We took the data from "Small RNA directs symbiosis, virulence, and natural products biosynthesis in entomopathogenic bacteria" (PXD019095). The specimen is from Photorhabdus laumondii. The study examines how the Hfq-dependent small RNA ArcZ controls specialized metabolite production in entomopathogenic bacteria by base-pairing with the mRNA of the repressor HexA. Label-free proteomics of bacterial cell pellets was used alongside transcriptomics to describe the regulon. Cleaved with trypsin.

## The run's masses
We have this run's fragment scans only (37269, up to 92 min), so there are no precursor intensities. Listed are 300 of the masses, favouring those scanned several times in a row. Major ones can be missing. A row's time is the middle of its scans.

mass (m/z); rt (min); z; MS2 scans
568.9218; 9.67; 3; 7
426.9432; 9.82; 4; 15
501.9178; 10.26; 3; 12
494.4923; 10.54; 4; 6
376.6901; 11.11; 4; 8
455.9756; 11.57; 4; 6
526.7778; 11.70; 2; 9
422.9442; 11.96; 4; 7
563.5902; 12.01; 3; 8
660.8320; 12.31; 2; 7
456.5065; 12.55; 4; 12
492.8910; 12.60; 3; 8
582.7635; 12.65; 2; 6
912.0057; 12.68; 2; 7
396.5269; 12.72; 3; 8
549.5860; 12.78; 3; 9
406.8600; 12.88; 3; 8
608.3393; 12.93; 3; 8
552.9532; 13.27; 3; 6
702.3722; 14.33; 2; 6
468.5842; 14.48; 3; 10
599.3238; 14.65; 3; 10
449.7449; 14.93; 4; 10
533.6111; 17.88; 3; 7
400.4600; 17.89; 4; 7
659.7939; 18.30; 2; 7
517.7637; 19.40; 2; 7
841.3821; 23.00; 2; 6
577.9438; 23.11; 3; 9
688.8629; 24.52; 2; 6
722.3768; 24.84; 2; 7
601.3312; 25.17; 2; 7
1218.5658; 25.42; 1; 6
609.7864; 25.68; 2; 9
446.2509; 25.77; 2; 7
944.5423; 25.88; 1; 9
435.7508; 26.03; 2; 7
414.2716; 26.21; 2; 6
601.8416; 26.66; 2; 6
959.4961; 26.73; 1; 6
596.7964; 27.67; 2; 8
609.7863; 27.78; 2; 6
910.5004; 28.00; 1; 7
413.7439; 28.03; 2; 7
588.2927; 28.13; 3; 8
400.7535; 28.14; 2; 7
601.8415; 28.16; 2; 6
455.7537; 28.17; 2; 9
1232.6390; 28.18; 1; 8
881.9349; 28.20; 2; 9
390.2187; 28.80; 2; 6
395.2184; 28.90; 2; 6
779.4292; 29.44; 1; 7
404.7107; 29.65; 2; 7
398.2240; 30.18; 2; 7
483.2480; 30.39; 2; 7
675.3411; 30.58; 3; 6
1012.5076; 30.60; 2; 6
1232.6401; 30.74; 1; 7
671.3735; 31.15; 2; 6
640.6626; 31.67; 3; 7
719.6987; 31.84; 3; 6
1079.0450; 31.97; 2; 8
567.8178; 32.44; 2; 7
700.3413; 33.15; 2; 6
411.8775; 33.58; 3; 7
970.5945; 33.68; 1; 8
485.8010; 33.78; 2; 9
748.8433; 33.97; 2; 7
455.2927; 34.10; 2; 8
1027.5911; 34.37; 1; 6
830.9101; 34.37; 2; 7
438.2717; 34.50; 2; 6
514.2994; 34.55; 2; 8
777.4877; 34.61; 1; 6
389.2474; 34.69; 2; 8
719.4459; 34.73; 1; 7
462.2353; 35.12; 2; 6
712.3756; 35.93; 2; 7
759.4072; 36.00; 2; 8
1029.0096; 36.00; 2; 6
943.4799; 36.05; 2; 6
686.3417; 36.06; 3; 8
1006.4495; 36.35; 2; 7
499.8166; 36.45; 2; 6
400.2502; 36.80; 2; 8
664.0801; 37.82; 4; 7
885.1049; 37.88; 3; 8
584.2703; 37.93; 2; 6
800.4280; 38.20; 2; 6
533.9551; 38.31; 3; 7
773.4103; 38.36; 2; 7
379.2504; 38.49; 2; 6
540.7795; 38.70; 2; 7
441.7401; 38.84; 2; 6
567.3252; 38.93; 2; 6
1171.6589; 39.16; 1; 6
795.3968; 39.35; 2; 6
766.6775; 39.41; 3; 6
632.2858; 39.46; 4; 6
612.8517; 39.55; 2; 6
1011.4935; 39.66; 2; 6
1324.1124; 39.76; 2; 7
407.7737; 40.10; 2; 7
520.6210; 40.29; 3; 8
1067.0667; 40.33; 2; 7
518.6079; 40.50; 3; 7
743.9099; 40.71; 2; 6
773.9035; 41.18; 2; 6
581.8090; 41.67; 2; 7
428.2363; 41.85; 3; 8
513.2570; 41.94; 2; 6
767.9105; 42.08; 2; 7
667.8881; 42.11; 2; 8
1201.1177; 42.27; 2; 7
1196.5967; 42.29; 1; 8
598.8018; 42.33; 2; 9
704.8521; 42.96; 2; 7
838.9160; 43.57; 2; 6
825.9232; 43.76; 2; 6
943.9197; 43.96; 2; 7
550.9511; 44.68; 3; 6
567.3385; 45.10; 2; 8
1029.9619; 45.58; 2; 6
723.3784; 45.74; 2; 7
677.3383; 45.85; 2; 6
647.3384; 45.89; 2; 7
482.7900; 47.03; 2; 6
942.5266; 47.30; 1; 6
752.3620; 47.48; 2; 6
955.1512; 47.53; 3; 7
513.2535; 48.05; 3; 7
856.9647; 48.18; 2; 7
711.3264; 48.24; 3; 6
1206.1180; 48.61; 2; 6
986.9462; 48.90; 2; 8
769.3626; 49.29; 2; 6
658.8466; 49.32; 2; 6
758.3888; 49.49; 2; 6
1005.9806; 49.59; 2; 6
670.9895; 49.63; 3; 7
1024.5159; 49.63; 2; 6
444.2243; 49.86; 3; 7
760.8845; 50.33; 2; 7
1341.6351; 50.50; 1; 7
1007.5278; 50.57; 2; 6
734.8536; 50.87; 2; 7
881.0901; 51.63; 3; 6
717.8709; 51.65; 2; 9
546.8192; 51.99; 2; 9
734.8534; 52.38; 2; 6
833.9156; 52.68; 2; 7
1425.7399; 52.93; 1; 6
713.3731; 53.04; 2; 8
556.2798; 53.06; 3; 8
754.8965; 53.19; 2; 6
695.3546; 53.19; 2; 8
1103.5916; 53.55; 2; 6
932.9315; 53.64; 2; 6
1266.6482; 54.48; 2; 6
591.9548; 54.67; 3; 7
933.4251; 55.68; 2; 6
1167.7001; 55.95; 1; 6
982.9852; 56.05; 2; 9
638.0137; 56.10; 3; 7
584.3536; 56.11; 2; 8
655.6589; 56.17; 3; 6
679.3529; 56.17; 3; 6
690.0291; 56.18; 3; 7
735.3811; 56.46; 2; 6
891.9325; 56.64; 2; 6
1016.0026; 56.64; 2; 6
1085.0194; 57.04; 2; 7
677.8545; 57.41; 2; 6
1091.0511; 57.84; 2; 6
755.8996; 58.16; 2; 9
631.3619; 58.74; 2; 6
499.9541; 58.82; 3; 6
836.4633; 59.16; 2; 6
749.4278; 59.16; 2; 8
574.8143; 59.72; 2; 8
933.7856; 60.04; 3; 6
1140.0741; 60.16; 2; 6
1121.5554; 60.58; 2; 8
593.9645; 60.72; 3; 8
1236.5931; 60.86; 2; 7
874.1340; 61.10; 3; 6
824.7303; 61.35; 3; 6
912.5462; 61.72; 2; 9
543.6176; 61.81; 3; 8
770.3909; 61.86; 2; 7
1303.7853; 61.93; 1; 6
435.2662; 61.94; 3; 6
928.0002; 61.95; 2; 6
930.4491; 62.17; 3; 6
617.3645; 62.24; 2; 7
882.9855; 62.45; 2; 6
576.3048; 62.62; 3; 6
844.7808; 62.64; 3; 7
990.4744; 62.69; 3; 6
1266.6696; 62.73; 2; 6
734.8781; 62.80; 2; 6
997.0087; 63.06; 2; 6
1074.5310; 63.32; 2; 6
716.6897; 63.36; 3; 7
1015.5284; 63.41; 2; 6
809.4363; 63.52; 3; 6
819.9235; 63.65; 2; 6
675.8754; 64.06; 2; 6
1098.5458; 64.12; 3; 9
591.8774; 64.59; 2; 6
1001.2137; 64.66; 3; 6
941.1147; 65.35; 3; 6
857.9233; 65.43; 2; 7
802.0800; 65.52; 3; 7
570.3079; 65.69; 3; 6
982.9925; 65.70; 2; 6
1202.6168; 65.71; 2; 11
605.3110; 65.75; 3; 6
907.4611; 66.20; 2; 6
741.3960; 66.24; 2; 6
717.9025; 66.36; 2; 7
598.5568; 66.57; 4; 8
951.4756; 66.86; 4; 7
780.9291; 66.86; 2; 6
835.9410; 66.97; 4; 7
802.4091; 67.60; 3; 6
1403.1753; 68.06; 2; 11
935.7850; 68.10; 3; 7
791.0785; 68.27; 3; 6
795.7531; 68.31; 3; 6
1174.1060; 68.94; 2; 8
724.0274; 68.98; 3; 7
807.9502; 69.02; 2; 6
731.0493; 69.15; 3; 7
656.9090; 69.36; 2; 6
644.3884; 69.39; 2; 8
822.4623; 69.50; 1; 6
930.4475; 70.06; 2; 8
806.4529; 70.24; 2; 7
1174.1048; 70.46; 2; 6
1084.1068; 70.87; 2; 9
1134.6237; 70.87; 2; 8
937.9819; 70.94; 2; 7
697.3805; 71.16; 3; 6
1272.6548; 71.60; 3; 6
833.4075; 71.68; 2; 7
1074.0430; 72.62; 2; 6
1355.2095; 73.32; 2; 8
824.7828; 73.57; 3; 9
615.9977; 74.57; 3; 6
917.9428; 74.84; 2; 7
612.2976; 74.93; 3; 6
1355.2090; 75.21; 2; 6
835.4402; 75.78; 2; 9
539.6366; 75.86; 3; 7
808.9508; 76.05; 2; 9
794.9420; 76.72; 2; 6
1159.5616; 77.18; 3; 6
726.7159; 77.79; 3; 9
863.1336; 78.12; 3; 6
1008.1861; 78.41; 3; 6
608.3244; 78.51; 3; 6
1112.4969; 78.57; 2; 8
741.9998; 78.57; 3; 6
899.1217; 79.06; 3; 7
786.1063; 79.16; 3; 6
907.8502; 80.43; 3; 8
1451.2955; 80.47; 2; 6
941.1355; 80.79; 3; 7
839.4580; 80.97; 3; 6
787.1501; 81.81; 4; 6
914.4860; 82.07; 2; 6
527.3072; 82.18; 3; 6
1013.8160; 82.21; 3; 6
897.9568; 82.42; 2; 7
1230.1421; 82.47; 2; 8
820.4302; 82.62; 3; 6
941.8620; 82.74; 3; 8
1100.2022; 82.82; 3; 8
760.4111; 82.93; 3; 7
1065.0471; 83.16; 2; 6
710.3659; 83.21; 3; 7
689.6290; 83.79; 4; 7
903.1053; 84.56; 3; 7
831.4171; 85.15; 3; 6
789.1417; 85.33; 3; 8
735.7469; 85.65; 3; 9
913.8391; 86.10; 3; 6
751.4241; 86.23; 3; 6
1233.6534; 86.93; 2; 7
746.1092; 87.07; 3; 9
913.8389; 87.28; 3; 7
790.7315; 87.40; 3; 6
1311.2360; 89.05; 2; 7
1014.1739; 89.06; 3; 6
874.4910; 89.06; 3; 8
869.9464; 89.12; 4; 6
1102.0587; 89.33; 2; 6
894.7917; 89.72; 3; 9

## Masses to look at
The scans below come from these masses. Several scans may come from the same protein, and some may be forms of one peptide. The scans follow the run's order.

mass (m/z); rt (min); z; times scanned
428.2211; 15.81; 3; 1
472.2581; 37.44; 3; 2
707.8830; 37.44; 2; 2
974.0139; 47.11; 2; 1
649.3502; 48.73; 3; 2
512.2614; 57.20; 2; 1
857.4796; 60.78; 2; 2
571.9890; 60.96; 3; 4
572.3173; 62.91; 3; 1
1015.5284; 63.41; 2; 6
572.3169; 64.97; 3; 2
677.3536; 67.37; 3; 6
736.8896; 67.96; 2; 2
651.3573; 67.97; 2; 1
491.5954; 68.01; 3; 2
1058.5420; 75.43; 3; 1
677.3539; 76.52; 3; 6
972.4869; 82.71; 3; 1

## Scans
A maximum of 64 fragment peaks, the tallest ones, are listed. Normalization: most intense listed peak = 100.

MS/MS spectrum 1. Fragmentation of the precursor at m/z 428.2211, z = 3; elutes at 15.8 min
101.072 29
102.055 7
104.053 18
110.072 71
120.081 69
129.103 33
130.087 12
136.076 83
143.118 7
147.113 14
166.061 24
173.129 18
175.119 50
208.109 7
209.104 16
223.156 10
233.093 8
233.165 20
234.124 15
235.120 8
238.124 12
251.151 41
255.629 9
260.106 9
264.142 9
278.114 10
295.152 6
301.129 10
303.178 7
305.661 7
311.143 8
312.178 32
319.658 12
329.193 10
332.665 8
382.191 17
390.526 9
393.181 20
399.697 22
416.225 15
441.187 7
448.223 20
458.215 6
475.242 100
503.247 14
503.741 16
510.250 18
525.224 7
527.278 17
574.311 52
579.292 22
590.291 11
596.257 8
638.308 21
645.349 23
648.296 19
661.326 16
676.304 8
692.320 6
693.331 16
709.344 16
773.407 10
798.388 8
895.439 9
Best match: LHMQQAVYHR
Probability correct: 99%
Peak labels: y3 (475.242), immonium Y (136.076), immonium H (110.072), y4 (574.311), y1 (175.119), b2 (251.151), y2 (312.178), immonium Q (101.072), y5 (645.349), b5 (638.308), b4 (510.250), immonium M (104.053), b3 (382.191), b6 (709.344), y3^2 (238.124), b5^2 (319.658), int(YH) (301.129), a2 (223.156), y6 (773.407), int(MQ) (260.106), y9^3 (390.526), b4^2 (255.629), b5-17^2 (311.143), int(HMQQ) (525.224), y3-17 (458.215), b6-17 (692.320), y2-17 (295.152)

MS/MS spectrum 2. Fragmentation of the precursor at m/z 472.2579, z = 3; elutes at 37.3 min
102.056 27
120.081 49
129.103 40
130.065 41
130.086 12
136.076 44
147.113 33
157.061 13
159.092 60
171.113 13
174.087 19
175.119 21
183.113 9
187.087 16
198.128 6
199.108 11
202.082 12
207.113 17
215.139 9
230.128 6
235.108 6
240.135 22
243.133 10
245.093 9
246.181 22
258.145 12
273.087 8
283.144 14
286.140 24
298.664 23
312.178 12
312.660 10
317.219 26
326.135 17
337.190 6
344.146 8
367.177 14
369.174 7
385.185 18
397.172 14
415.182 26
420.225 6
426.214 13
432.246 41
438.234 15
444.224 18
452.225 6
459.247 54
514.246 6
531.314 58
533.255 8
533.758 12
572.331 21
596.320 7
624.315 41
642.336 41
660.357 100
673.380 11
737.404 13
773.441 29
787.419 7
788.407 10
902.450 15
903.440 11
Best match: EKPTWLEVDAVK
Probability correct: 99%
Peak labels: y6 (660.357), immonium W (159.092), y5 (531.314), b5-18 (624.315), y4 (432.246), y1-18 (129.103), y1 (147.113), y7 (773.441), a1 (102.056), y3 (317.219), int(EVDA) (415.182), int(VDA) (286.140), b2-18 (240.135), y2 (246.181), int(PTW) (385.185), int(EVD-18) (326.135), b4-18 (438.234), int(PTW-18) (367.177), b6-18 (737.404), int(AV) (171.113), y1-17 (130.086), b2 (258.145), int(PT) (199.108), int(LE) (243.133), b5-18^2 (312.660), int(LE-28) (215.139), int(EVD) (344.146), b3-18 (337.190)
Likely interfering peptide: NSFYDNTIFHR, charge 3, m/z 471.89; its peaks: y1 (175.119), b2 (202.082), y2 (312.178), y3 (459.247), y4 (572.331), y5 (673.380), y6 (787.419), y7 (902.450)

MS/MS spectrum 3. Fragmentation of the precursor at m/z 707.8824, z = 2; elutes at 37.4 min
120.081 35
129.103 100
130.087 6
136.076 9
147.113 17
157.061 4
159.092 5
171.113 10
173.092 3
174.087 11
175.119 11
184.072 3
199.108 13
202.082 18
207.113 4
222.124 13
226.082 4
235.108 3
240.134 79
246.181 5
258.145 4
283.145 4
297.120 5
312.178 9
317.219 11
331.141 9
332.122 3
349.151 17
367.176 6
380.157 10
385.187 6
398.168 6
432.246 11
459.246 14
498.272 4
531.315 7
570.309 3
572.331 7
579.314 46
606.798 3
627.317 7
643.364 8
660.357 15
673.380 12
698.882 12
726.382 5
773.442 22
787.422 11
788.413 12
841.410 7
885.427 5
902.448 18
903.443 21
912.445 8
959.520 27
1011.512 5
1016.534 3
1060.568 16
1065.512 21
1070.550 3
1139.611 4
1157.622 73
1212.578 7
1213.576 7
The same neutral mass as scan 2, at another charge and at about the same time. Shared peaks include that scan's b2, y1, y2, y3, y4, y5, y6 and y7.
Best match: EKPTWLEVDAVK
Probability correct: 99%
Peak labels: y1-18 (129.103), b2-18 (240.134), y10 (1157.622), y10^2 (579.314), y8 (959.520), y7 (773.442), y1 (147.113), y9 (1060.568), y6 (660.357), int(PT) (199.108), precursor-18^2 (698.882), y3 (317.219), y4 (432.246), int(AV) (171.113), y11^2 (643.364), y5 (531.315), int(PTWLE) (627.317), y1-17 (130.087), int(PTW-18) (367.176), int(PTW) (385.187), int(PTWLEV) (726.382), immonium W (159.092), y2 (246.181), int(PTWL) (498.272), y10-18 (1139.611), b2 (258.145), y10-18^2 (570.309)
Likely interfering peptide: NSFYDNTIFHR, charge 2, m/z 707.33; its peaks: y1 (175.119), b2 (202.082), y2 (312.178), b3 (349.151), y3 (459.246), y4 (572.331), y5 (673.380), y6 (787.422), y7 (902.448), y8 (1065.512), y9 (1212.578)

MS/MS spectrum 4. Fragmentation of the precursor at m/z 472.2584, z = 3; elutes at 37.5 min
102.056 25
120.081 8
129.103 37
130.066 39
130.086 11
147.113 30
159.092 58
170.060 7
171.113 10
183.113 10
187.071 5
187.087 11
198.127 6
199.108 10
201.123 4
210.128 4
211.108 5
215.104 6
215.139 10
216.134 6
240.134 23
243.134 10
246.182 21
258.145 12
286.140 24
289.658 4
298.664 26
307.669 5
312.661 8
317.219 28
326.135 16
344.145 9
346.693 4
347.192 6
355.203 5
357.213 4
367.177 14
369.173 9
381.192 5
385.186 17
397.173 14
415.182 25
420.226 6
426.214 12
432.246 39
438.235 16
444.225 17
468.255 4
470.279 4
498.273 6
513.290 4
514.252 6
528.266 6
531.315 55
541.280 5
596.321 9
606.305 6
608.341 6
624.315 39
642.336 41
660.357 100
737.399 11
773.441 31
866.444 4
The same precursor as scan 2 and at about the same time. Shared peaks include that scan's b2, y1, y2, y3, y4, y5, y6 and y7.
Best match: EKPTWLEVDAVK
Probability correct: 99%
Peak labels: y6 (660.357), immonium W (159.092), y5 (531.315), b5-18 (624.315), y4 (432.246), y1-18 (129.103), y7 (773.441), y1 (147.113), y3 (317.219), int(EVDA) (415.182), a1 (102.056), int(VDA) (286.140), b2-18 (240.134), y2 (246.182), int(PTW) (385.186), b4-18 (438.235), int(EVD-18) (326.135), int(PTW-18) (367.177), b2 (258.145), b6-18 (737.399), y1-17 (130.086), int(PT) (199.108), int(AV) (171.113), int(LE-28) (215.139), int(LE) (243.134), int(EVD) (344.145), b5-18^2 (312.661), int(VD) (215.104), int(PTWL) (498.273), int(DA) (187.071), b7-18 (866.444), int(KPTW) (513.290)

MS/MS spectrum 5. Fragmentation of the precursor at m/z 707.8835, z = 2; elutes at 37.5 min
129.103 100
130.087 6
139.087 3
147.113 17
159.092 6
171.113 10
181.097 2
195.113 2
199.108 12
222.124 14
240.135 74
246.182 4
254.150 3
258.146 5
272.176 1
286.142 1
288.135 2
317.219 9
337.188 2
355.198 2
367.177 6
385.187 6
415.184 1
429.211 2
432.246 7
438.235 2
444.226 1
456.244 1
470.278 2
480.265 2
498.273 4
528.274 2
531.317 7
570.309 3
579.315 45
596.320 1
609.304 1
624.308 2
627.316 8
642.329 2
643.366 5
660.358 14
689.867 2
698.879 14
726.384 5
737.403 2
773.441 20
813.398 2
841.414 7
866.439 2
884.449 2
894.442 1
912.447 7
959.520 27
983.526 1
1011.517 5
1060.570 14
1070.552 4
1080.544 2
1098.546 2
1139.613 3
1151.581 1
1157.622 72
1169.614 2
Same neutral mass as scan 2, in a different charge state and at about the same time. The peaks in common include scan 2's b2, y1, y2, y3, y4, y5, y6 and y7.
Best match: EKPTWLEVDAVK
Probability correct: 99%
Peak labels: y1-18 (129.103), b2-18 (240.135), y10 (1157.622), y10^2 (579.315), y8 (959.520), y7 (773.441), y1 (147.113), precursor-18^2 (698.879), y9 (1060.570), y6 (660.358), int(PT) (199.108), int(AV) (171.113), y3 (317.219), int(PTWLE) (627.316), y5 (531.317), y4 (432.246), y1-17 (130.087), int(PTW) (385.187), int(PTW-18) (367.177), immonium W (159.092), y11^2 (643.366), int(PTWLEV) (726.384), b2 (258.146), a9 (1070.552), y2 (246.182), int(PTWL) (498.273), y10-18^2 (570.309), y10-18 (1139.613), b3 (355.198), y8^2 (480.265), int(PT-18) (181.097), b5-18 (624.308), b5 (642.329), b9-18 (1080.544), b4-18 (438.235), b6-18 (737.403), int(WLEV) (528.274), b7-18 (866.439), b7 (884.449), int(TW) (288.135), int(WLE) (429.211), b9 (1098.546), b3-18 (337.188), b4 (456.244), b8 (983.526), int(EVDA) (415.184), b10-18 (1151.581), int(VDA) (286.142)

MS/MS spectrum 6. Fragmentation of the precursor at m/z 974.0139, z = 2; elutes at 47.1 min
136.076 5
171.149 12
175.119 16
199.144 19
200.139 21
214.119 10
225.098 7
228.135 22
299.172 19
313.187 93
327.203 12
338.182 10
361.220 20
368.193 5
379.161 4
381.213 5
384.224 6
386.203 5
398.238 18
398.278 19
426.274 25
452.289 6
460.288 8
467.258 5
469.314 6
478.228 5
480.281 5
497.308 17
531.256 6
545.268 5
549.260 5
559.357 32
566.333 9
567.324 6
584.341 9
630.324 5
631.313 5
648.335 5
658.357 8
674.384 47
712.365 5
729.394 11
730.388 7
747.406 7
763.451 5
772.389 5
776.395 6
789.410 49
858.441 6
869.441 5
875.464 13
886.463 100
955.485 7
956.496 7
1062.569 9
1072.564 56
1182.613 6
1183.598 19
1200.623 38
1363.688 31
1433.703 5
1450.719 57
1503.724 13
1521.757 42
Best match: VVNIASYQVSPN[+0.9840]DVVSVR
Probability correct: 98%
Peak labels: y8 (886.463), b3 (313.187), y13 (1450.719), y10 (1072.564), y7 (789.410), y6 (674.384), y14 (1521.757), y11 (1200.623), y5 (559.357), y12 (1363.688), b4 (426.274), int(NI) (228.135), int(NI-28) (200.139), y3 (361.220), b2 (199.144), y11-17 (1183.598), a4 (398.278), int(NIA) (299.172), int(VNIA) (398.238), b5 (497.308), y1 (175.119), b8 (875.464), a2 (171.149), int(VNI) (327.203), b7-18 (729.394), int(VN) (214.119), b6 (584.341), b6-18 (566.333), y4 (460.288), b7-18+i (730.388), b7 (747.406), y9-18+i (956.496), y9-18 (955.485), y11-18 (1182.613), a5 (469.314), b8-17 (858.441), y13-17 (1433.703), b5-17 (480.281), y7-17 (772.389), int(SYQV) (478.228), immonium Y (136.076), int(NIAS) (386.203), y8-17 (869.441), int(SYQ) (379.161)

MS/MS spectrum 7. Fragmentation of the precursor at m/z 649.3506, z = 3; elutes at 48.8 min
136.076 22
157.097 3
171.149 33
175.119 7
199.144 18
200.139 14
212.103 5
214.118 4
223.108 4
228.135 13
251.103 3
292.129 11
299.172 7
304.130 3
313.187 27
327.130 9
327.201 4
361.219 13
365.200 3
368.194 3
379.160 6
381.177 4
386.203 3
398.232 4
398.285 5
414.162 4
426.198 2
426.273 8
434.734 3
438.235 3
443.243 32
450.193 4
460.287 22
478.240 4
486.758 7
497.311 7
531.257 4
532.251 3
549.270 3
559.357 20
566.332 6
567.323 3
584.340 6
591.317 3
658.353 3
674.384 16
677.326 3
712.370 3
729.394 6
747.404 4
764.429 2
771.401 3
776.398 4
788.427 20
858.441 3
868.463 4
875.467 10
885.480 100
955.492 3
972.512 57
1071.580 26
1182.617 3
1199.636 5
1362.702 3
Relative to scan 6, this peptide measures about 0.98 Da lighter. Shared peaks include scan 6's b6, b7, b8, y1, y3, y4, y5 and y6. Moved by the same mass: that scan's y7 to 788.427, y8 to 885.480, y10 to 1071.580, y11 to 1199.636, y12 to 1362.702.
Best match: VVNIASYQVSPNDVVSVR
Probability correct: 99%
Peak labels: y8 (885.480), y9 (972.512), a2 (171.149), y8^2 (443.243), b3 (313.187), y10 (1071.580), immonium Y (136.076), y4 (460.287), y7 (788.427), y5 (559.357), b2 (199.144), y6 (674.384), int(NI-28) (200.139), y3 (361.219), int(NI) (228.135), int(YQ) (292.129), b8 (875.467), int(PND) (327.130), b4 (426.273), int(NIA) (299.172), b5 (497.311), y1 (175.119), y9^2 (486.758), b6-18 (566.332), int(SYQ) (379.160), b6 (584.340), b7-18 (729.394), int(PN) (212.103), y11 (1199.636), int(VN) (214.118), int(SY-28) (223.108), int(ASYQ) (450.193), int(VNI) (327.201), b7 (747.404), int(SPND) (414.162), b8-17 (858.441), int(SY) (251.103), y11-18^2 (591.317), y12 (1362.702), y8-17^2 (434.734), y7-17^2 (386.203), y11-17 (1182.617), y9-17 (955.492), y7-17 (771.401), int(PNDV) (426.198)

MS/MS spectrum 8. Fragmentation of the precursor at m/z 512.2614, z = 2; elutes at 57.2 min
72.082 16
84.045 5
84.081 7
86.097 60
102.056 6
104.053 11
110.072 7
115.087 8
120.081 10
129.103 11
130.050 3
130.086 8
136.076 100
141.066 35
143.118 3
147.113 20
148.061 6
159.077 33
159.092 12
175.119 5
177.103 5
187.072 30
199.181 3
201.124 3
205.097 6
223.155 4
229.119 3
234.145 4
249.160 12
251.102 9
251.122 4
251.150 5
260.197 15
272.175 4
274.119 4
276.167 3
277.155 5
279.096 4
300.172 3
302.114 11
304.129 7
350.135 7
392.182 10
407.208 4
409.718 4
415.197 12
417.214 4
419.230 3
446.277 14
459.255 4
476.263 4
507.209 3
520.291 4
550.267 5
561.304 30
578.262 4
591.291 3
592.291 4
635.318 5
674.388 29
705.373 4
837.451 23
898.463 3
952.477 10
Best match: ADYLDWLK
Probability correct: 99%
Peak labels: immonium Y (136.076), immonium L/I (86.097), a2 (159.077), y4 (561.304), b2 (187.072), y5 (674.388), y6 (837.451), y1 (147.113), y2 (260.197), y3 (446.277), int(YL-28) (249.160), int(LDW) (415.197), immonium W (159.092), int(DW) (302.114), y1-18 (129.103), y7 (952.477), int(DYL) (392.182), int(DY-28) (251.102), y1-17 (130.086), b3 (350.135), immonium K-17 (84.081), int(YL) (277.155), int(YLDW) (578.262), int(WL-28) (272.175), int(DY) (279.096), int(DW-28) (274.119), int(LD) (229.119), y6^2 (419.230), int(LD-28) (201.124), int(DYLD) (507.209), int(WL) (300.172)

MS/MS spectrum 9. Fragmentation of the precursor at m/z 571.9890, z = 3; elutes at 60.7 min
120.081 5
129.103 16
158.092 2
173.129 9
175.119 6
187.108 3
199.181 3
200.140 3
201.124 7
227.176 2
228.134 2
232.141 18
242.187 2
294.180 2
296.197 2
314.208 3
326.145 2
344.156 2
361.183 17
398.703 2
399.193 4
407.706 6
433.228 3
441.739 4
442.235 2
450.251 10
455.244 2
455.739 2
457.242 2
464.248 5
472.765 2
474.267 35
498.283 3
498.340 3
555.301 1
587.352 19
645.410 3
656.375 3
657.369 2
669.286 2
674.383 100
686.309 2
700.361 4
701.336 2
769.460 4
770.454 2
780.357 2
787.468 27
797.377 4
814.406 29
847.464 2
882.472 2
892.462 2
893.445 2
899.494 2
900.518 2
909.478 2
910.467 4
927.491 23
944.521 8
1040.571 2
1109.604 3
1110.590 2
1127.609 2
Best match: LKGNTGENLLSLLEGR
Probability correct: 95%
Peak labels: y6 (674.383), y4 (474.267), b8 (814.406), y7 (787.468), b9 (927.491), y5 (587.352), y2 (232.141), y3 (361.183), int(LS-28) (173.129), int(LS) (201.124), b8^2 (407.706), y1 (175.119), b9^2 (464.248), b7 (700.361), b8-17 (797.377), b9-17 (910.467), b8-17^2 (399.193), y7-18 (769.460), int(LL-28) (199.181), b11-18 (1109.604), int(LLS) (314.208), int(NL-28) (200.140), y6-18 (656.375), b8-18^2 (398.703), b2 (242.187), y1-17 (158.092), a9 (899.494), b11 (1127.609), b9-18 (909.478), b11-18+i (1110.590), b9-18^2 (455.244), y3-17 (344.156), int(LL) (227.176), b10 (1040.571), y4-17 (457.242), b9-17^2 (455.739), y7-18+i (770.454), int(NL) (228.134), int(LLS-18) (296.197), y6-18+i (657.369), y5^2 (294.180), b11-18^2 (555.301)
Likely interfering peptide: QDDKFNLTELHPSDFPLLR, charge 4, m/z 572.05; its peaks: y4 (498.340), y5 (645.410), y7 (847.464), y8 (944.521)

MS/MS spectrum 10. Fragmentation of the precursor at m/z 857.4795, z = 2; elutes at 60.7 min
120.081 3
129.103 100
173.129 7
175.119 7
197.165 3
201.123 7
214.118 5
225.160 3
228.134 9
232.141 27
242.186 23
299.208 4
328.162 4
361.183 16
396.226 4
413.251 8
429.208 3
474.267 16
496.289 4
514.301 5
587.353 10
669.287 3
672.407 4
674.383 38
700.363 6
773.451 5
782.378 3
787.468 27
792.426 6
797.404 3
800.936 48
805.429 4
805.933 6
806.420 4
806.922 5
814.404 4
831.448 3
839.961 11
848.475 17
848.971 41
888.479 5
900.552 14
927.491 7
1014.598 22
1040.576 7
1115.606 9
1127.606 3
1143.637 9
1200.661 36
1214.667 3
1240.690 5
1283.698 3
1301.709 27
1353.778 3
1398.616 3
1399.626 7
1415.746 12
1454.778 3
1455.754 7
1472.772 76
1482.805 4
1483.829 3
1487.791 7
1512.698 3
Same neutral mass as scan 9, in a different charge state and at about the same time. Shared peaks include that scan's b11, y1, y2, y3, y4, y5, y6 and y7.
Best match: LKGNTGENLLSLLEGR
Probability correct: 99%
Peak labels: y14 (1472.772), y15^2 (800.936), precursor-17^2 (848.971), y6 (674.383), y11 (1200.661), y7 (787.468), y2 (232.141), y12 (1301.709), b2 (242.186), y9 (1014.598), precursor-18^2 (848.475), y4 (474.267), y3 (361.183), y8 (900.552), y13 (1415.746), y5 (587.353), y10 (1143.637), b4 (413.251), y14-17 (1455.754), b9 (927.491), b10 (1040.576), y1 (175.119), int(LS-28) (173.129), int(LS) (201.123), y15-17^2 (792.426), b7 (700.363), b5 (514.301), b12 (1240.690), b14 (1482.805), b8 (814.404), b5-18 (496.289), b3 (299.208), b4-17 (396.226), b2-17 (225.160), b14+i (1483.829), y12-18 (1283.698), b11 (1127.606), b13 (1353.778)
Likely interfering peptide: VQWSVNLDTPSLSLR, charge 2, m/z 857.96; its peaks: b2 (228.134), y6 (672.407), y7 (773.451), y8 (888.479), y10 (1115.606), y11 (1214.667), y13 (1487.791)

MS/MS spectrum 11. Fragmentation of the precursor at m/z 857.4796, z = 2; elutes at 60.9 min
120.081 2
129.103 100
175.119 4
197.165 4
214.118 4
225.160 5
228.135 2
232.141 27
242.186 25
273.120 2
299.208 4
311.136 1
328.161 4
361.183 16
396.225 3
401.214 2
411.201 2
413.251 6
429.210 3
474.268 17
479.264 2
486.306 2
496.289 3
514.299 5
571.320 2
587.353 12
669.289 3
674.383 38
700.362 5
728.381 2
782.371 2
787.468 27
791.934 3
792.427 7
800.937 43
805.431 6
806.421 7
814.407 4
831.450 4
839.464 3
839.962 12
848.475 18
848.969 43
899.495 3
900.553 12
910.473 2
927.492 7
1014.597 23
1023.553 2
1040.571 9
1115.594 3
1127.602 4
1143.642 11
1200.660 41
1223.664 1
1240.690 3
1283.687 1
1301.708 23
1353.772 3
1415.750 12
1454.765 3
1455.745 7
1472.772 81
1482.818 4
Same precursor as scan 10 and at about the same time. Recurring here: that scan's y8, y9, y10, y11, y12, y13, y14 and y15^2.
Best match: LKGNTGENLLSLLEGR
Probability correct: 99%
Peak labels: y14 (1472.772), y15^2 (800.937), precursor-17^2 (848.969), y11 (1200.660), y6 (674.383), y7 (787.468), y2 (232.141), b2 (242.186), y9 (1014.597), y12 (1301.708), precursor-18^2 (848.475), y4 (474.268), y3 (361.183), y8 (900.553), y13 (1415.750), y5 (587.353), y10 (1143.642), b10 (1040.571), y15-17^2 (792.427), y14-17 (1455.745), b9 (927.492), b4 (413.251), b7 (700.362), b5 (514.299), b2-17 (225.160), y1 (175.119), b11 (1127.602), b8 (814.407), b14 (1482.818), b3 (299.208), b13 (1353.772), b4-17 (396.225), b5-18 (496.289), y14-18 (1454.765), b12 (1240.690), y15-18^2 (791.934), a9 (899.495), b6 (571.320), b10-17 (1023.553), int(GNT) (273.120), int(NL) (228.135), b9-17 (910.473), y14-17^2 (728.381), a5 (486.306), int(KGNT) (401.214), b12-17 (1223.664), y12-18 (1283.687)

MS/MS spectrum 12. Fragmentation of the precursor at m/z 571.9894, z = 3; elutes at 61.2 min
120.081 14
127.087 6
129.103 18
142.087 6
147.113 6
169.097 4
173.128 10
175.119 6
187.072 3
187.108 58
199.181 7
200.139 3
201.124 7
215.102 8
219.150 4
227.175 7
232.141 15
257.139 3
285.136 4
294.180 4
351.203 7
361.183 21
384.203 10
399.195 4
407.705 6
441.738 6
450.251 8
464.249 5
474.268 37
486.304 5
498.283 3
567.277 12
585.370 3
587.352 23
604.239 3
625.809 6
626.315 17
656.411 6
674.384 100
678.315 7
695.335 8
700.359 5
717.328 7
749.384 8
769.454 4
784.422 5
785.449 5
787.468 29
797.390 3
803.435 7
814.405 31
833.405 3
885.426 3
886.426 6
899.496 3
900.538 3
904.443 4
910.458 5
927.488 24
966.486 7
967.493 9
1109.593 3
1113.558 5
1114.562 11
Same precursor as scan 9. Recurring here: that scan's y1, y2, y3, y4, y5, y5^2, y6 and y7.
Best match: LKGNTGENLLSLLEGR
Probability correct: 99%
Peak labels: y6 (674.384), y4 (474.268), b8 (814.405), y7 (787.468), b9 (927.488), y5 (587.352), y3 (361.183), y2 (232.141), int(LS-28) (173.128), int(LL-28) (199.181), int(LS) (201.124), int(LL) (227.175), y1 (175.119), b8^2 (407.705), b9-17 (910.458), b7 (700.359), b9^2 (464.249), b8-17^2 (399.195), y7-18 (769.454), y5^2 (294.180), b11-18 (1109.593), int(GE) (187.072), a9 (899.496)
Likely interfering peptide: DVFVHFSAIQSEGFK, charge 3, m/z 570.95; its peaks: y1 (147.113), b2 (215.102), y3 (351.203), y5 (567.277), y6 (695.335), y9 (966.486), y10 (1113.558)

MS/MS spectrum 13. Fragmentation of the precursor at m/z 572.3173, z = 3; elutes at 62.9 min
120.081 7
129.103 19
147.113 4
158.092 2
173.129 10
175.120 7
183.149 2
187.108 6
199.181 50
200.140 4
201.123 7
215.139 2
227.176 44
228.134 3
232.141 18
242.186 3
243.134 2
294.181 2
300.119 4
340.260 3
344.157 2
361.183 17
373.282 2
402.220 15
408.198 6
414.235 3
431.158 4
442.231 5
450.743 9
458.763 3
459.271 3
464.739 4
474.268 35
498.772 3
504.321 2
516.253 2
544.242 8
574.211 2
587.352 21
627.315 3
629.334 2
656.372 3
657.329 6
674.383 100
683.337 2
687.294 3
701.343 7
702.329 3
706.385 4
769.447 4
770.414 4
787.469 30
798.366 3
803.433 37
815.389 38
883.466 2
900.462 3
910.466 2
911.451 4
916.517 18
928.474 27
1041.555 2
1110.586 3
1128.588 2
Relative to scan 12, this peptide measures about 0.98 Da heavier. Shared peaks include scan 12's y1, y2, y3, y4, y5, y5^2, y6 and y7. Shifted by that mass, divided by the ion's charge: scan 12's b7 to 701.343, b8 to 815.389, b8^2 to 408.198, b9 to 928.474, b9^2 to 464.739.
Best match: LKGN[+0.9840]TGENLLSLLEGR
Probability correct: 95%
Peak labels: y6 (674.383), int(LL-28) (199.181), int(LL) (227.176), b8 (815.389), y4 (474.268), y7 (787.469), b9 (928.474), y5 (587.352), y2 (232.141), y3 (361.183), int(LS-28) (173.129), b7 (701.343), int(LS) (201.123), y1 (175.120), b8^2 (408.198), int(NL-28) (200.140), b9-17 (911.451), b9^2 (464.739), b11-18 (1110.586), b8-17 (798.366), b2 (242.186), y6-18 (656.372), b4 (414.235), int(NL) (228.134), int(LE) (243.134), b9-18 (910.466), b7-18 (683.337), b11 (1128.588), b10 (1041.555), int(LE-28) (215.139), y3-17 (344.157), y1-17 (158.092), y5^2 (294.181)

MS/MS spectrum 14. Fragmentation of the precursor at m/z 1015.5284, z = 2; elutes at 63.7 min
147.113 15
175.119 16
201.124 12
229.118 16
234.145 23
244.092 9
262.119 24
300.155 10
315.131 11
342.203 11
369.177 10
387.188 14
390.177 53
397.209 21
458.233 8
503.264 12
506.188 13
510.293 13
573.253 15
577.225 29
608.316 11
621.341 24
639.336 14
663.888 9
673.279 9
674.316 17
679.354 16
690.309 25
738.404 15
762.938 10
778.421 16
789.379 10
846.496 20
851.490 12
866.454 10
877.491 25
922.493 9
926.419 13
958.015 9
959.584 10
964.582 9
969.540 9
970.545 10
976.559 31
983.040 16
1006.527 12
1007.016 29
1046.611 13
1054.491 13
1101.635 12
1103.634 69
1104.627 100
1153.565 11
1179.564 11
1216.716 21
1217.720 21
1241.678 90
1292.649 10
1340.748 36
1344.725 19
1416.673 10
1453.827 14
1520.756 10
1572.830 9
Best match: ADLSADINEHLIVELYSK
Probability correct: 99%
Peak labels: precursor-17^2 (1007.016), y2 (234.145), y3 (397.209), y11 (1344.725), y6 (738.404), b6 (573.253), y1 (147.113), b4 (387.188), y5 (639.336), y4 (510.293), y7 (851.490), precursor-18^2 (1006.527), y9 (1101.635), int(IVE) (342.203), b11 (1179.564), b14 (1520.756), b12 (1292.649), b3 (300.155), b4-18 (369.177), y16^2 (922.493), y8 (964.582), y13 (1572.830)
Likely interfering peptide: DFNEALVHQVVVAYAAGAR, charge 2, m/z 1015.53; its peaks: y1 (175.119), b4 (506.188), b5 (577.225), y6 (608.316), y7 (679.354), b6 (690.309), y8 (778.421), b7 (789.379), y9 (877.491), y10 (976.559), b9 (1054.491), y11 (1104.627), b10 (1153.565), y12 (1241.678), y13 (1340.748), y14 (1453.827)

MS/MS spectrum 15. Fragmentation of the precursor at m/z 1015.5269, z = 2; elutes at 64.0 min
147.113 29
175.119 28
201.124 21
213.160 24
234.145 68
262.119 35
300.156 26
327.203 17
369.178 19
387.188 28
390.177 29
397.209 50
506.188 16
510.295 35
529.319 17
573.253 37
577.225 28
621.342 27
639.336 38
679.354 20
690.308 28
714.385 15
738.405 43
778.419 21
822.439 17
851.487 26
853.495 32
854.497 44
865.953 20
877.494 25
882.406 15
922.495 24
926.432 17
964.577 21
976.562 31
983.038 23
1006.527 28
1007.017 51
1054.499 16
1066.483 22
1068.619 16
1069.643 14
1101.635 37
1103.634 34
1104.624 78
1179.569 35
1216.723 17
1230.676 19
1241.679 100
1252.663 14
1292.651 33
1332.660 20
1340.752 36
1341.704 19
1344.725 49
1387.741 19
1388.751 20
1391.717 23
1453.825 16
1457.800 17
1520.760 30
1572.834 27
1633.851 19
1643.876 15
The same precursor as scan 14 and at about the same time. The peaks in common include that scan's y5, y6, y7, y8, y9, y11, y13 and y16^2.
Best match: ADLSADINEHLIVELYSK
Probability correct: 99%
Peak labels: y2 (234.145), precursor-17^2 (1007.017), y3 (397.209), y11 (1344.725), y6 (738.405), y5 (639.336), b6 (573.253), y9 (1101.635), y4 (510.295), b11 (1179.569), b12 (1292.651), b14 (1520.760), y1 (147.113), b4 (387.188), precursor-18^2 (1006.527), y13 (1572.834), y7 (851.487), b3 (300.156), y16^2 (922.495), int(IV) (213.160), b13 (1391.717), b10 (1066.483), y8 (964.577), int(LS) (201.124), y15^2 (865.953), y10 (1230.676), b4-18 (369.178), b15 (1633.851), y12 (1457.800), y14^2 (822.439), y14 (1643.876)
Likely interfering peptide: DFNEALVHQVVVAYAAGAR, charge 2, m/z 1015.53; its peaks: y1 (175.119), b4 (506.188), b5 (577.225), y7 (679.354), b6 (690.308), y8 (778.419), y9 (877.494), b8 (926.432), y10 (976.562), b9 (1054.499), y11 (1104.624), y12 (1241.679), y13 (1340.752), y14 (1453.825)

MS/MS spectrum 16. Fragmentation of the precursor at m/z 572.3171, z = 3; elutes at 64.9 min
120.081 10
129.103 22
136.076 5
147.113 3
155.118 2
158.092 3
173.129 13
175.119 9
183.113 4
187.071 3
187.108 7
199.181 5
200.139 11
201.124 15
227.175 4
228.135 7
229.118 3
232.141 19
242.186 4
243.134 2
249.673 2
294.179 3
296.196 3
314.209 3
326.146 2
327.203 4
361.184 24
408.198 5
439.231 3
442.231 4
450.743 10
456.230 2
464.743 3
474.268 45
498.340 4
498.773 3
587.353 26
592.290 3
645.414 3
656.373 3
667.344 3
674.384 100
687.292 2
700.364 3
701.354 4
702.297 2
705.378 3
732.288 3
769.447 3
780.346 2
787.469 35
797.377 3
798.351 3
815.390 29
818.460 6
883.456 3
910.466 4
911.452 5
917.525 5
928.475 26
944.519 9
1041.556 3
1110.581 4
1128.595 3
Same precursor as scan 13, but 2 min later. The peaks in common include that scan's y1, y2, y3, y4, y5, y5^2, y6 and y7.
Best match: LKGN[+0.9840]TGENLLSLLEGR
Probability correct: 70%
Not ruled out: LKGNTGEN[+0.9840]LLSLLEGR - 25%
Peak labels (best match): y6 (674.384), y4 (474.268), y7 (787.469), b8 (815.390), y5 (587.353), b9 (928.475), y3 (361.184), y2 (232.141), int(LS) (201.124), int(LS-28) (173.129), int(NL-28) (200.139), y1 (175.119), int(NL) (228.135), int(LL-28) (199.181), b8^2 (408.198), b9-17 (911.452), int(LL) (227.175), b9-18 (910.466), b7 (701.354), b11-18 (1110.581), b2 (242.186), int(LS-18) (183.113), y13-17^2 (700.364), b10 (1041.556), int(LLS) (314.209), y6-18 (656.373), b11 (1128.595), int(GE) (187.071), b8-18 (797.377), b9^2 (464.743), y1-17 (158.092), int(LLS-18) (296.196), y5^2 (294.179), b9-17^2 (456.230), int(LE) (243.134)

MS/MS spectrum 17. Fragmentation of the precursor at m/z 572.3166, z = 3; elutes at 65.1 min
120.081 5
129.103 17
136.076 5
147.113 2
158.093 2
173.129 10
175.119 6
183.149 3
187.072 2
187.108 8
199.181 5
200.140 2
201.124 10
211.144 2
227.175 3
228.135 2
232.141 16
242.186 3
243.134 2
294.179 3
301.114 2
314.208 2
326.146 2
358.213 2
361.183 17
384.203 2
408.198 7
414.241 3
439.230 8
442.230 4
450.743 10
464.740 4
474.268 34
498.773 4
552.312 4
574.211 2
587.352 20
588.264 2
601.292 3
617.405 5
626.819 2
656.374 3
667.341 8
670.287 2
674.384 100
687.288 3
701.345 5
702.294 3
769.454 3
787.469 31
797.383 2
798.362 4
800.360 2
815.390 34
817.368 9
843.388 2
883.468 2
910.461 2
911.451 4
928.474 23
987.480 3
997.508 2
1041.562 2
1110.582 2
Same precursor as scan 13, but 2 min later. The peaks in common include scan 13's y1, y2, y3, y4, y5, y5^2, y6 and y7.
Best match: LKGN[+0.9840]TGENLLSLLEGR
Probability correct: 95%
Peak labels: y6 (674.384), y4 (474.268), b8 (815.390), y7 (787.469), b9 (928.474), y5 (587.352), y3 (361.183), y2 (232.141), int(LS) (201.124), int(LS-28) (173.129), b8^2 (408.198), y1 (175.119), b7 (701.345), int(LL-28) (199.181), b9-17 (911.451), b8-17 (798.362), b9^2 (464.740), b2 (242.186), y7-18 (769.454), y6-18 (656.374), y5^2 (294.179), int(LL) (227.175), b11-18 (1110.582), int(NL-28) (200.140), b9-18 (910.461), int(GE) (187.072), int(LLS) (314.208), int(NL) (228.135), y1-17 (158.093), b10 (1041.562), b8-18 (797.383), int(GEN) (301.114), int(LE) (243.134)

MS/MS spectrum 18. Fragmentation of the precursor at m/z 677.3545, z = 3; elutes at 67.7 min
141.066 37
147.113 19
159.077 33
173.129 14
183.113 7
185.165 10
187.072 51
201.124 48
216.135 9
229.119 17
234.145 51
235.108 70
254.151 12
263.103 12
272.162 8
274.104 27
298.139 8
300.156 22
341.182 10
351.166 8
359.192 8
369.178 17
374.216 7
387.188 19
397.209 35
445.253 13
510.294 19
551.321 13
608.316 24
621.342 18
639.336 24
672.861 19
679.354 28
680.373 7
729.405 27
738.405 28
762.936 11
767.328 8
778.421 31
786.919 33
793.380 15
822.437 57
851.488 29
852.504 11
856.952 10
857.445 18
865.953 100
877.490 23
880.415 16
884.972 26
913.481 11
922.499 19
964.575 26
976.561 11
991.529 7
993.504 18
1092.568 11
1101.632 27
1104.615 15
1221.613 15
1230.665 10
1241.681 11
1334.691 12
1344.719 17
Same neutral mass as scan 14, in a different charge state, but 4 min later. Recurring here: that scan's y4, y5, y6, y7, y8, y9, y11 and y16^2.
Best match: ADLSADINEHLIVELYSK
Probability correct: 99%
Peak labels: y15^2 (865.953), y14^2 (822.437), y2 (234.145), b2 (187.072), int(LS) (201.124), y3 (397.209), a2 (159.077), y13^2 (786.919), y7 (851.488), y6 (738.405), y12^2 (729.405), y9 (1101.632), int(SAD) (274.104), y8 (964.575), y5 (639.336), b3 (300.156), y1 (147.113), y4 (510.294), y11^2 (672.861), y16^2 (922.499), b4 (387.188), y15-17^2 (857.445), y11 (1344.719), int(DL) (229.119), b4-18 (369.178), int(LS-28) (173.129), y9^2 (551.321), y7+i (852.504), y15-18^2 (856.952), y10 (1230.665), y2-18 (216.135), a4 (359.192), a3 (272.162), int(LS-18) (183.113)

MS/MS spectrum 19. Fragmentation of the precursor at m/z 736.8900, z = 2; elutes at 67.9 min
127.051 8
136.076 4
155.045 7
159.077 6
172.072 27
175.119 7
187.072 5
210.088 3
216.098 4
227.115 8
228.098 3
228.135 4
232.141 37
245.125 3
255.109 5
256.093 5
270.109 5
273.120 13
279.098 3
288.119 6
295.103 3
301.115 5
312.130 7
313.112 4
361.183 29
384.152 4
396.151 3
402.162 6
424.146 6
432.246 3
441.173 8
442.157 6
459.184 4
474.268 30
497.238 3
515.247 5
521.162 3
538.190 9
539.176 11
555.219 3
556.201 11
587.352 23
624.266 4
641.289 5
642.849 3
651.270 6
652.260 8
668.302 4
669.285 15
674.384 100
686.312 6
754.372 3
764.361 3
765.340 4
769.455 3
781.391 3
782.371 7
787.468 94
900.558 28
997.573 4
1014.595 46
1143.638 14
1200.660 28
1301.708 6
Compared with scan 10, the neutral mass is about 241.18 Da lighter. Shared peaks include scan 10's y5, y6, y7, y8, y9, y10, y11 and y12. Moved by the same mass: scan 10's b4 to 172.072 (b2 here), b5 to 273.120 (b3 here), b7 to 459.184 (b5 here), b9 to 686.312 (b7 here).
Best match: GNTGENLLSLLEGR
Probability correct: 99%
Peak labels: y6 (674.384), y7 (787.468), y9 (1014.595), y2 (232.141), y4 (474.268), y3 (361.183), y8 (900.558), y11 (1200.660), b2 (172.072), y5 (587.352), b7-17 (669.285), y10 (1143.638), b3 (273.120), b6-17 (556.201), b5-18 (441.173), b8-17 (782.371), b2-17 (155.045), b4-18 (312.130), y1 (175.119), int(TG) (159.077), y12 (1301.708), int(TGE) (288.119), b5-17 (442.157), int(NTGE) (402.162), b7 (686.312), int(GEN) (301.115), int(GE) (187.072), b3-18 (255.109), int(TGE-18) (270.109), b3-17 (256.093), b7-18 (668.302), b4-17 (313.112), int(NT) (216.098), b5 (459.184), y9-17 (997.573), int(NL) (228.135), y7-18 (769.455), y12-17^2 (642.849), b6-18 (555.219), b8-18 (781.391), a3 (245.125)

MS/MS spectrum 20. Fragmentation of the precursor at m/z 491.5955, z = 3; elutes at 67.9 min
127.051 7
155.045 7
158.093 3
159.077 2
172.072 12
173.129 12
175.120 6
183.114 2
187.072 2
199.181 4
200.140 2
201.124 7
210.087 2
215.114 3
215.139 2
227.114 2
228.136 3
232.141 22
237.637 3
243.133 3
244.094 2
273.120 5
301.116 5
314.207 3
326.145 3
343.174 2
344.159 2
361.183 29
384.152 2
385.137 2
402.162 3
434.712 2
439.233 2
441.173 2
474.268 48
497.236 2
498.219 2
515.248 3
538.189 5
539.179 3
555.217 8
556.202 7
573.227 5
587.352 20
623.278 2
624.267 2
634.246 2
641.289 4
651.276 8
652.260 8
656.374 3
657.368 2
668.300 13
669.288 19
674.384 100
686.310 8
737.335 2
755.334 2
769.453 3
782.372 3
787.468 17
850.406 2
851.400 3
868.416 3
The same neutral mass as scan 19, at another charge and at about the same time. Recurring here: scan 19's b7, y1, y2, y3, y4, y5, y6 and y7.
Best match: GNTGENLLSLLEGR
Probability correct: 99%
Peak labels: y6 (674.384), y4 (474.268), y3 (361.183), y2 (232.141), y5 (587.352), b7-17 (669.288), y7 (787.468), b7-18 (668.300), b2 (172.072), int(LS-28) (173.129), b7 (686.310), b6-18 (555.217), b2-17 (155.045), int(LS) (201.124), b6-17 (556.202), y1 (175.120), b3 (273.120), int(GEN) (301.116), b6 (573.227), y4^2 (237.637), y1-17 (158.093), y7-18 (769.453), y2-17 (215.114), int(LLS) (314.207), int(LE) (243.133), int(NL) (228.136), b8-17 (782.372), int(NTGE) (402.162), y6-18 (656.374), b9-18 (868.416), b5-18 (441.173), int(GE) (187.072), int(TG) (159.077), int(NL-28) (200.140), y3-17 (344.159), y3-18 (343.174), int(LS-18) (183.114), int(EN) (244.094), int(LE-28) (215.139), y6-18+i (657.368)

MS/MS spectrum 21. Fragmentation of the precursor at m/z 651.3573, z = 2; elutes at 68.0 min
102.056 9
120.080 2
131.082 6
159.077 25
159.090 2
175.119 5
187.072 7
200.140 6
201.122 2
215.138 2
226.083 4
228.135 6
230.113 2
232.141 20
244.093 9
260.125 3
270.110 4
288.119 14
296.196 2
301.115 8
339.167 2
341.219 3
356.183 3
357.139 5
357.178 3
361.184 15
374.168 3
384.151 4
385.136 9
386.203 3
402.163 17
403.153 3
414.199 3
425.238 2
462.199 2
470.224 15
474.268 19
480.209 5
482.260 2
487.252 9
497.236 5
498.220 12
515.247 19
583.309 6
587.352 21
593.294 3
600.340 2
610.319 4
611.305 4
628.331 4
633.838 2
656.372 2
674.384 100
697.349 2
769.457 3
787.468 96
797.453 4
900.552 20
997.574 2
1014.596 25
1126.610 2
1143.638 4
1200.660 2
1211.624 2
Compared with scan 20, the neutral mass is about 171.06 Da lighter. Recurring here: that scan's y1, y2, y3, y4, y5, y6 and y7. Moved by the same mass: scan 20's b6 to 402.163 (b4 here), b7 to 515.247 (b5 here).
Best match: TGENLLSLLEGR
Probability correct: 99%
Peak labels: y6 (674.384), y7 (787.468), b2 (159.077), y9 (1014.596), y5 (587.352), y8 (900.552), y2 (232.141), y4 (474.268), b5 (515.247), b4 (402.163), y3 (361.184), b3 (288.119), b5-17 (498.220), a5 (487.252), b4-17 (385.136), immonium E (102.056), int(EN) (244.093), int(GEN) (301.115), int(GE) (187.072), a2 (131.082), int(NL) (228.135), int(NL-28) (200.140), b5-18 (497.236), y1 (175.119), b4-18 (384.151), int(EN-18) (226.083), b6 (628.331), b6-17 (611.305), b3-18 (270.110), b6-18 (610.319), y10 (1143.638), y7-18 (769.457), int(GENL) (414.199), int(NLL) (341.219), a4 (374.168), a3 (260.125), int(ENL) (357.178), a6 (600.340), y9-17 (997.574), y6-18 (656.372), y11 (1200.660), int(LS) (201.122), b7-18 (697.349), int(ENL-18) (339.167), y10-17 (1126.610)

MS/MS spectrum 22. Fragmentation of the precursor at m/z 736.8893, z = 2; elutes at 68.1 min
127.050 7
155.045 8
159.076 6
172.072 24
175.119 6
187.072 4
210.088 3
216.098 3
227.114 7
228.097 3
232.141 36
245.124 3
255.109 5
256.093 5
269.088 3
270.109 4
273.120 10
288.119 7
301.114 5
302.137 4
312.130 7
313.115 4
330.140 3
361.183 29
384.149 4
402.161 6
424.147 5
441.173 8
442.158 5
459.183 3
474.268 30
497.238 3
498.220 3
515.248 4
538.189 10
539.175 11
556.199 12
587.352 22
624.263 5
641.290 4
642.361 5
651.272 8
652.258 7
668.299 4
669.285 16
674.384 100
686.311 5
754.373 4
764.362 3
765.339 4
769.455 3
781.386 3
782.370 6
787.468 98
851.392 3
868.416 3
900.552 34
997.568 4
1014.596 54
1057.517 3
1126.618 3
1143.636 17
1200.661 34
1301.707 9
Same neutral mass as scan 20, at another charge and at about the same time. Recurring here: scan 20's b7, y1, y2, y3, y4, y5, y6 and y7.
Best match: GNTGENLLSLLEGR
Probability correct: 99%
Peak labels: y6 (674.384), y7 (787.468), y9 (1014.596), y2 (232.141), y11 (1200.661), y8 (900.552), y4 (474.268), y3 (361.183), b2 (172.072), y5 (587.352), y10 (1143.636), b7-17 (669.285), b6-17 (556.199), b3 (273.120), y12 (1301.707), b2-17 (155.045), b5-18 (441.173), b4-18 (312.130), int(TGE) (288.119), b8-17 (782.370), int(TG) (159.076), int(NTGE) (402.161), y1 (175.119), b7 (686.311), b5-17 (442.158), b3-18 (255.109), int(GEN) (301.114), b3-17 (256.093), b4-17 (313.115), b7-18 (668.299), int(GE) (187.072), y9-17 (997.568), int(TGE-18) (270.109), b5 (459.183), b8-18 (781.386), int(NT) (216.098), b9-18 (868.416), y7-18 (769.455), y10-17 (1126.618), b4 (330.140), a3 (245.124)

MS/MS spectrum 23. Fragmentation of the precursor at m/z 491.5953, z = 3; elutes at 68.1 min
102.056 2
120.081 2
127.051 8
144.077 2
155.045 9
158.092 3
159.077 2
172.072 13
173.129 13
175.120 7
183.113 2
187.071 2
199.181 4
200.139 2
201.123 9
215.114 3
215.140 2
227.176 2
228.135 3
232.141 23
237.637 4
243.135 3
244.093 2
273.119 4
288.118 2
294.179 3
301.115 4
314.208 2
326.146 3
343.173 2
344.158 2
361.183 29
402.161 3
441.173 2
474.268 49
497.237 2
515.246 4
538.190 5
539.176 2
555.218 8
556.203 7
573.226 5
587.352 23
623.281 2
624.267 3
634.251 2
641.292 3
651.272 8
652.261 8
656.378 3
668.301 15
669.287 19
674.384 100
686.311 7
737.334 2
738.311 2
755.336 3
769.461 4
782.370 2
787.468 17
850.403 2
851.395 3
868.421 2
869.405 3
Same neutral mass as scan 22, at another charge and at about the same time. The peaks in common include scan 22's b7, y1, y2, y3, y4, y5, y6 and y7.
Best match: GNTGENLLSLLEGR
Probability correct: 99%
Peak labels: y6 (674.384), y4 (474.268), y3 (361.183), y5 (587.352), y2 (232.141), b7-17 (669.287), y7 (787.468), b7-18 (668.301), int(LS-28) (173.129), b2 (172.072), int(LS) (201.123), b2-17 (155.045), b6-18 (555.218), b7 (686.311), b6-17 (556.203), y1 (175.120), b6 (573.226), y4^2 (237.637), int(GEN) (301.115), b3 (273.119), int(LL-28) (199.181), y7-18 (769.461), y2-17 (215.114), y6-18 (656.378), int(NL) (228.135), y1-17 (158.092), y5^2 (294.179), int(NTGE) (402.161), b9-17 (869.405), int(LE) (243.135), b8-17 (782.370), int(EN) (244.093), b5-18 (441.173), y3-17 (344.158), int(NL-28) (200.139), int(TG) (159.077), int(LS-18) (183.113), int(LLS) (314.208), int(GE) (187.071), immonium E (102.056), int(LL) (227.176), b9-18 (868.421), int(LE-28) (215.140), y3-18 (343.173), int(TGE) (288.118), a2 (144.077)

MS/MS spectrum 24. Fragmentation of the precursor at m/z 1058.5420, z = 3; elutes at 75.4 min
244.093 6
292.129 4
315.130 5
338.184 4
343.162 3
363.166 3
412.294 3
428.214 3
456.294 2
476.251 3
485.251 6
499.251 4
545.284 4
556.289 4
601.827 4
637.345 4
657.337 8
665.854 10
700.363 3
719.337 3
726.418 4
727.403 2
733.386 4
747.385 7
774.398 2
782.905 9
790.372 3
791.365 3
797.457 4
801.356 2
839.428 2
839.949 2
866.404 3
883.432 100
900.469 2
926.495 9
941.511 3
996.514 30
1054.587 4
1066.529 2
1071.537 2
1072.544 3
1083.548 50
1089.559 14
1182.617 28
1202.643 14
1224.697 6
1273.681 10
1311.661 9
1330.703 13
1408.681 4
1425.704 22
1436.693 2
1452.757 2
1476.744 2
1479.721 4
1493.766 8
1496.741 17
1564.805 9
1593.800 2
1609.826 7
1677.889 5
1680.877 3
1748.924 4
Best match: no reliable match

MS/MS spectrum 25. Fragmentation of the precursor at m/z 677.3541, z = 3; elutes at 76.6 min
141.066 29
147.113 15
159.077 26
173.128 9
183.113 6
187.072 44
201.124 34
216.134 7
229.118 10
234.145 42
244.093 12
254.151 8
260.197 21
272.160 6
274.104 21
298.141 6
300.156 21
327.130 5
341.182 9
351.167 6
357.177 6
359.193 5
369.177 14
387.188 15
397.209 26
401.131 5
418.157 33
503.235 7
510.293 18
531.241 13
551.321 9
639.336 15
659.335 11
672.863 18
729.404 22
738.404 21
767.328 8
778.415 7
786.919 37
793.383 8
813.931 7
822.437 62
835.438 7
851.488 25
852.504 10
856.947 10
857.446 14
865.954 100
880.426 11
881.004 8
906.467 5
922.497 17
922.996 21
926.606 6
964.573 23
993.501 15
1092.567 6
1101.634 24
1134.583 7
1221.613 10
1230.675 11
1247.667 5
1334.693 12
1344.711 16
Same precursor as scan 18, but 9 min later. The peaks in common include that scan's y10, y11, y11^2, y12^2, y13^2, y14^2, y15^2 and y16^2.
Best match: ADLSADINEHLIVELYSK
Probability correct: 99%
Peak labels: y15^2 (865.954), y14^2 (822.437), b2 (187.072), y2 (234.145), y13^2 (786.919), int(LS) (201.124), a2 (159.077), y3 (397.209), y7 (851.488), y9 (1101.634), y8 (964.573), y12^2 (729.404), y6 (738.404), b3 (300.156), int(SAD) (274.104), y16^2+i (922.996), y11^2 (672.863), y4 (510.293), y16^2 (922.497), y11 (1344.711), y1 (147.113), b4 (387.188), y5 (639.336), b4-18 (369.177), y15-17^2 (857.446), int(NE) (244.093), y10 (1230.675), int(DL) (229.118), y7+i (852.504), y15-18^2 (856.947), int(LS-28) (173.128), y9^2 (551.321), y14-17^2 (813.931), y2-18 (216.134), int(LS-18) (183.113), a3 (272.160), int(INE) (357.177), a4 (359.193)

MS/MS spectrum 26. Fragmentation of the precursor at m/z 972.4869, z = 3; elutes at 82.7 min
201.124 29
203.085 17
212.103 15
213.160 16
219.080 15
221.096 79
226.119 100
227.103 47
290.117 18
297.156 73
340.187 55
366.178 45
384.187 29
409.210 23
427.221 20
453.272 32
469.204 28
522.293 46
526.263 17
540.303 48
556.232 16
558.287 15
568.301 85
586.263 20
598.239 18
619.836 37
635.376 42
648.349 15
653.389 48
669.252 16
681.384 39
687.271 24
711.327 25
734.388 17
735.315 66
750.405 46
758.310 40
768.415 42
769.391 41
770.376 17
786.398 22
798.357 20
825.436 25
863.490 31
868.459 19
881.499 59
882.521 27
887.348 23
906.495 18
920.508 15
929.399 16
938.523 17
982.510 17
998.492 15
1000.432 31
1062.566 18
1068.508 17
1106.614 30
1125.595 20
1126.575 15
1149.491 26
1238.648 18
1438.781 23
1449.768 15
Best match: none found

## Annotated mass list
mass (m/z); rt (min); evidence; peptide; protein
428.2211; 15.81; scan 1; LHMQQAVYHR; pncB
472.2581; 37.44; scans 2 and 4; EKPTWLEVDAVK; rpsD
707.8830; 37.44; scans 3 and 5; EKPTWLEVDAVK; rpsD
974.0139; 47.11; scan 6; VVNIASYQVSPN[+0.9840]DVVSVR; rpsD
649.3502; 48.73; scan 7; VVNIASYQVSPNDVVSVR; rpsD
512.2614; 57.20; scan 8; ADYLDWLK; pncB
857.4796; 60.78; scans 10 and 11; LKGNTGENLLSLLEGR; rpsD
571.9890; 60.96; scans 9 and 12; LKGNTGENLLSLLEGR; rpsD
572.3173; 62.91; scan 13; LKGN[+0.9840]TGENLLSLLEGR; rpsD
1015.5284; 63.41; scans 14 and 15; ADLSADINEHLIVELYSK; rpsD
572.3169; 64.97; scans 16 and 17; LKGN[+0.9840]TGENLLSLLEGR; rpsD
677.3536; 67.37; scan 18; ADLSADINEHLIVELYSK; rpsD
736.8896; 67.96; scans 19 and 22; GNTGENLLSLLEGR; rpsD
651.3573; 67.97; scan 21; TGENLLSLLEGR; rpsD
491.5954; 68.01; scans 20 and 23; GNTGENLLSLLEGR; rpsD
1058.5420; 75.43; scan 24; no label; -
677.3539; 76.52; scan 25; ADLSADINEHLIVELYSK; rpsD
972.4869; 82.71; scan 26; no label; -

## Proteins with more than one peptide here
- Scans 1 and 8: 2 peptides of Nicotinate phosphoribosyltransferase (pncB, Q7N621). These scans cover residues 20-29 and 82-89 of its 404 residues.
- Scans 2, 3, 4, 5, 6, 7, 9, 10, 11, 12, 13, 14, 15, 16, 17, 18, 19, 20, 21, 22, 23 and 25: 6 peptides of Small ribosomal subunit protein uS4 (rpsD, Q7MYH4). These scans cover residues 82-97, 129-146, 166-177 and 189-206 of its 206 residues.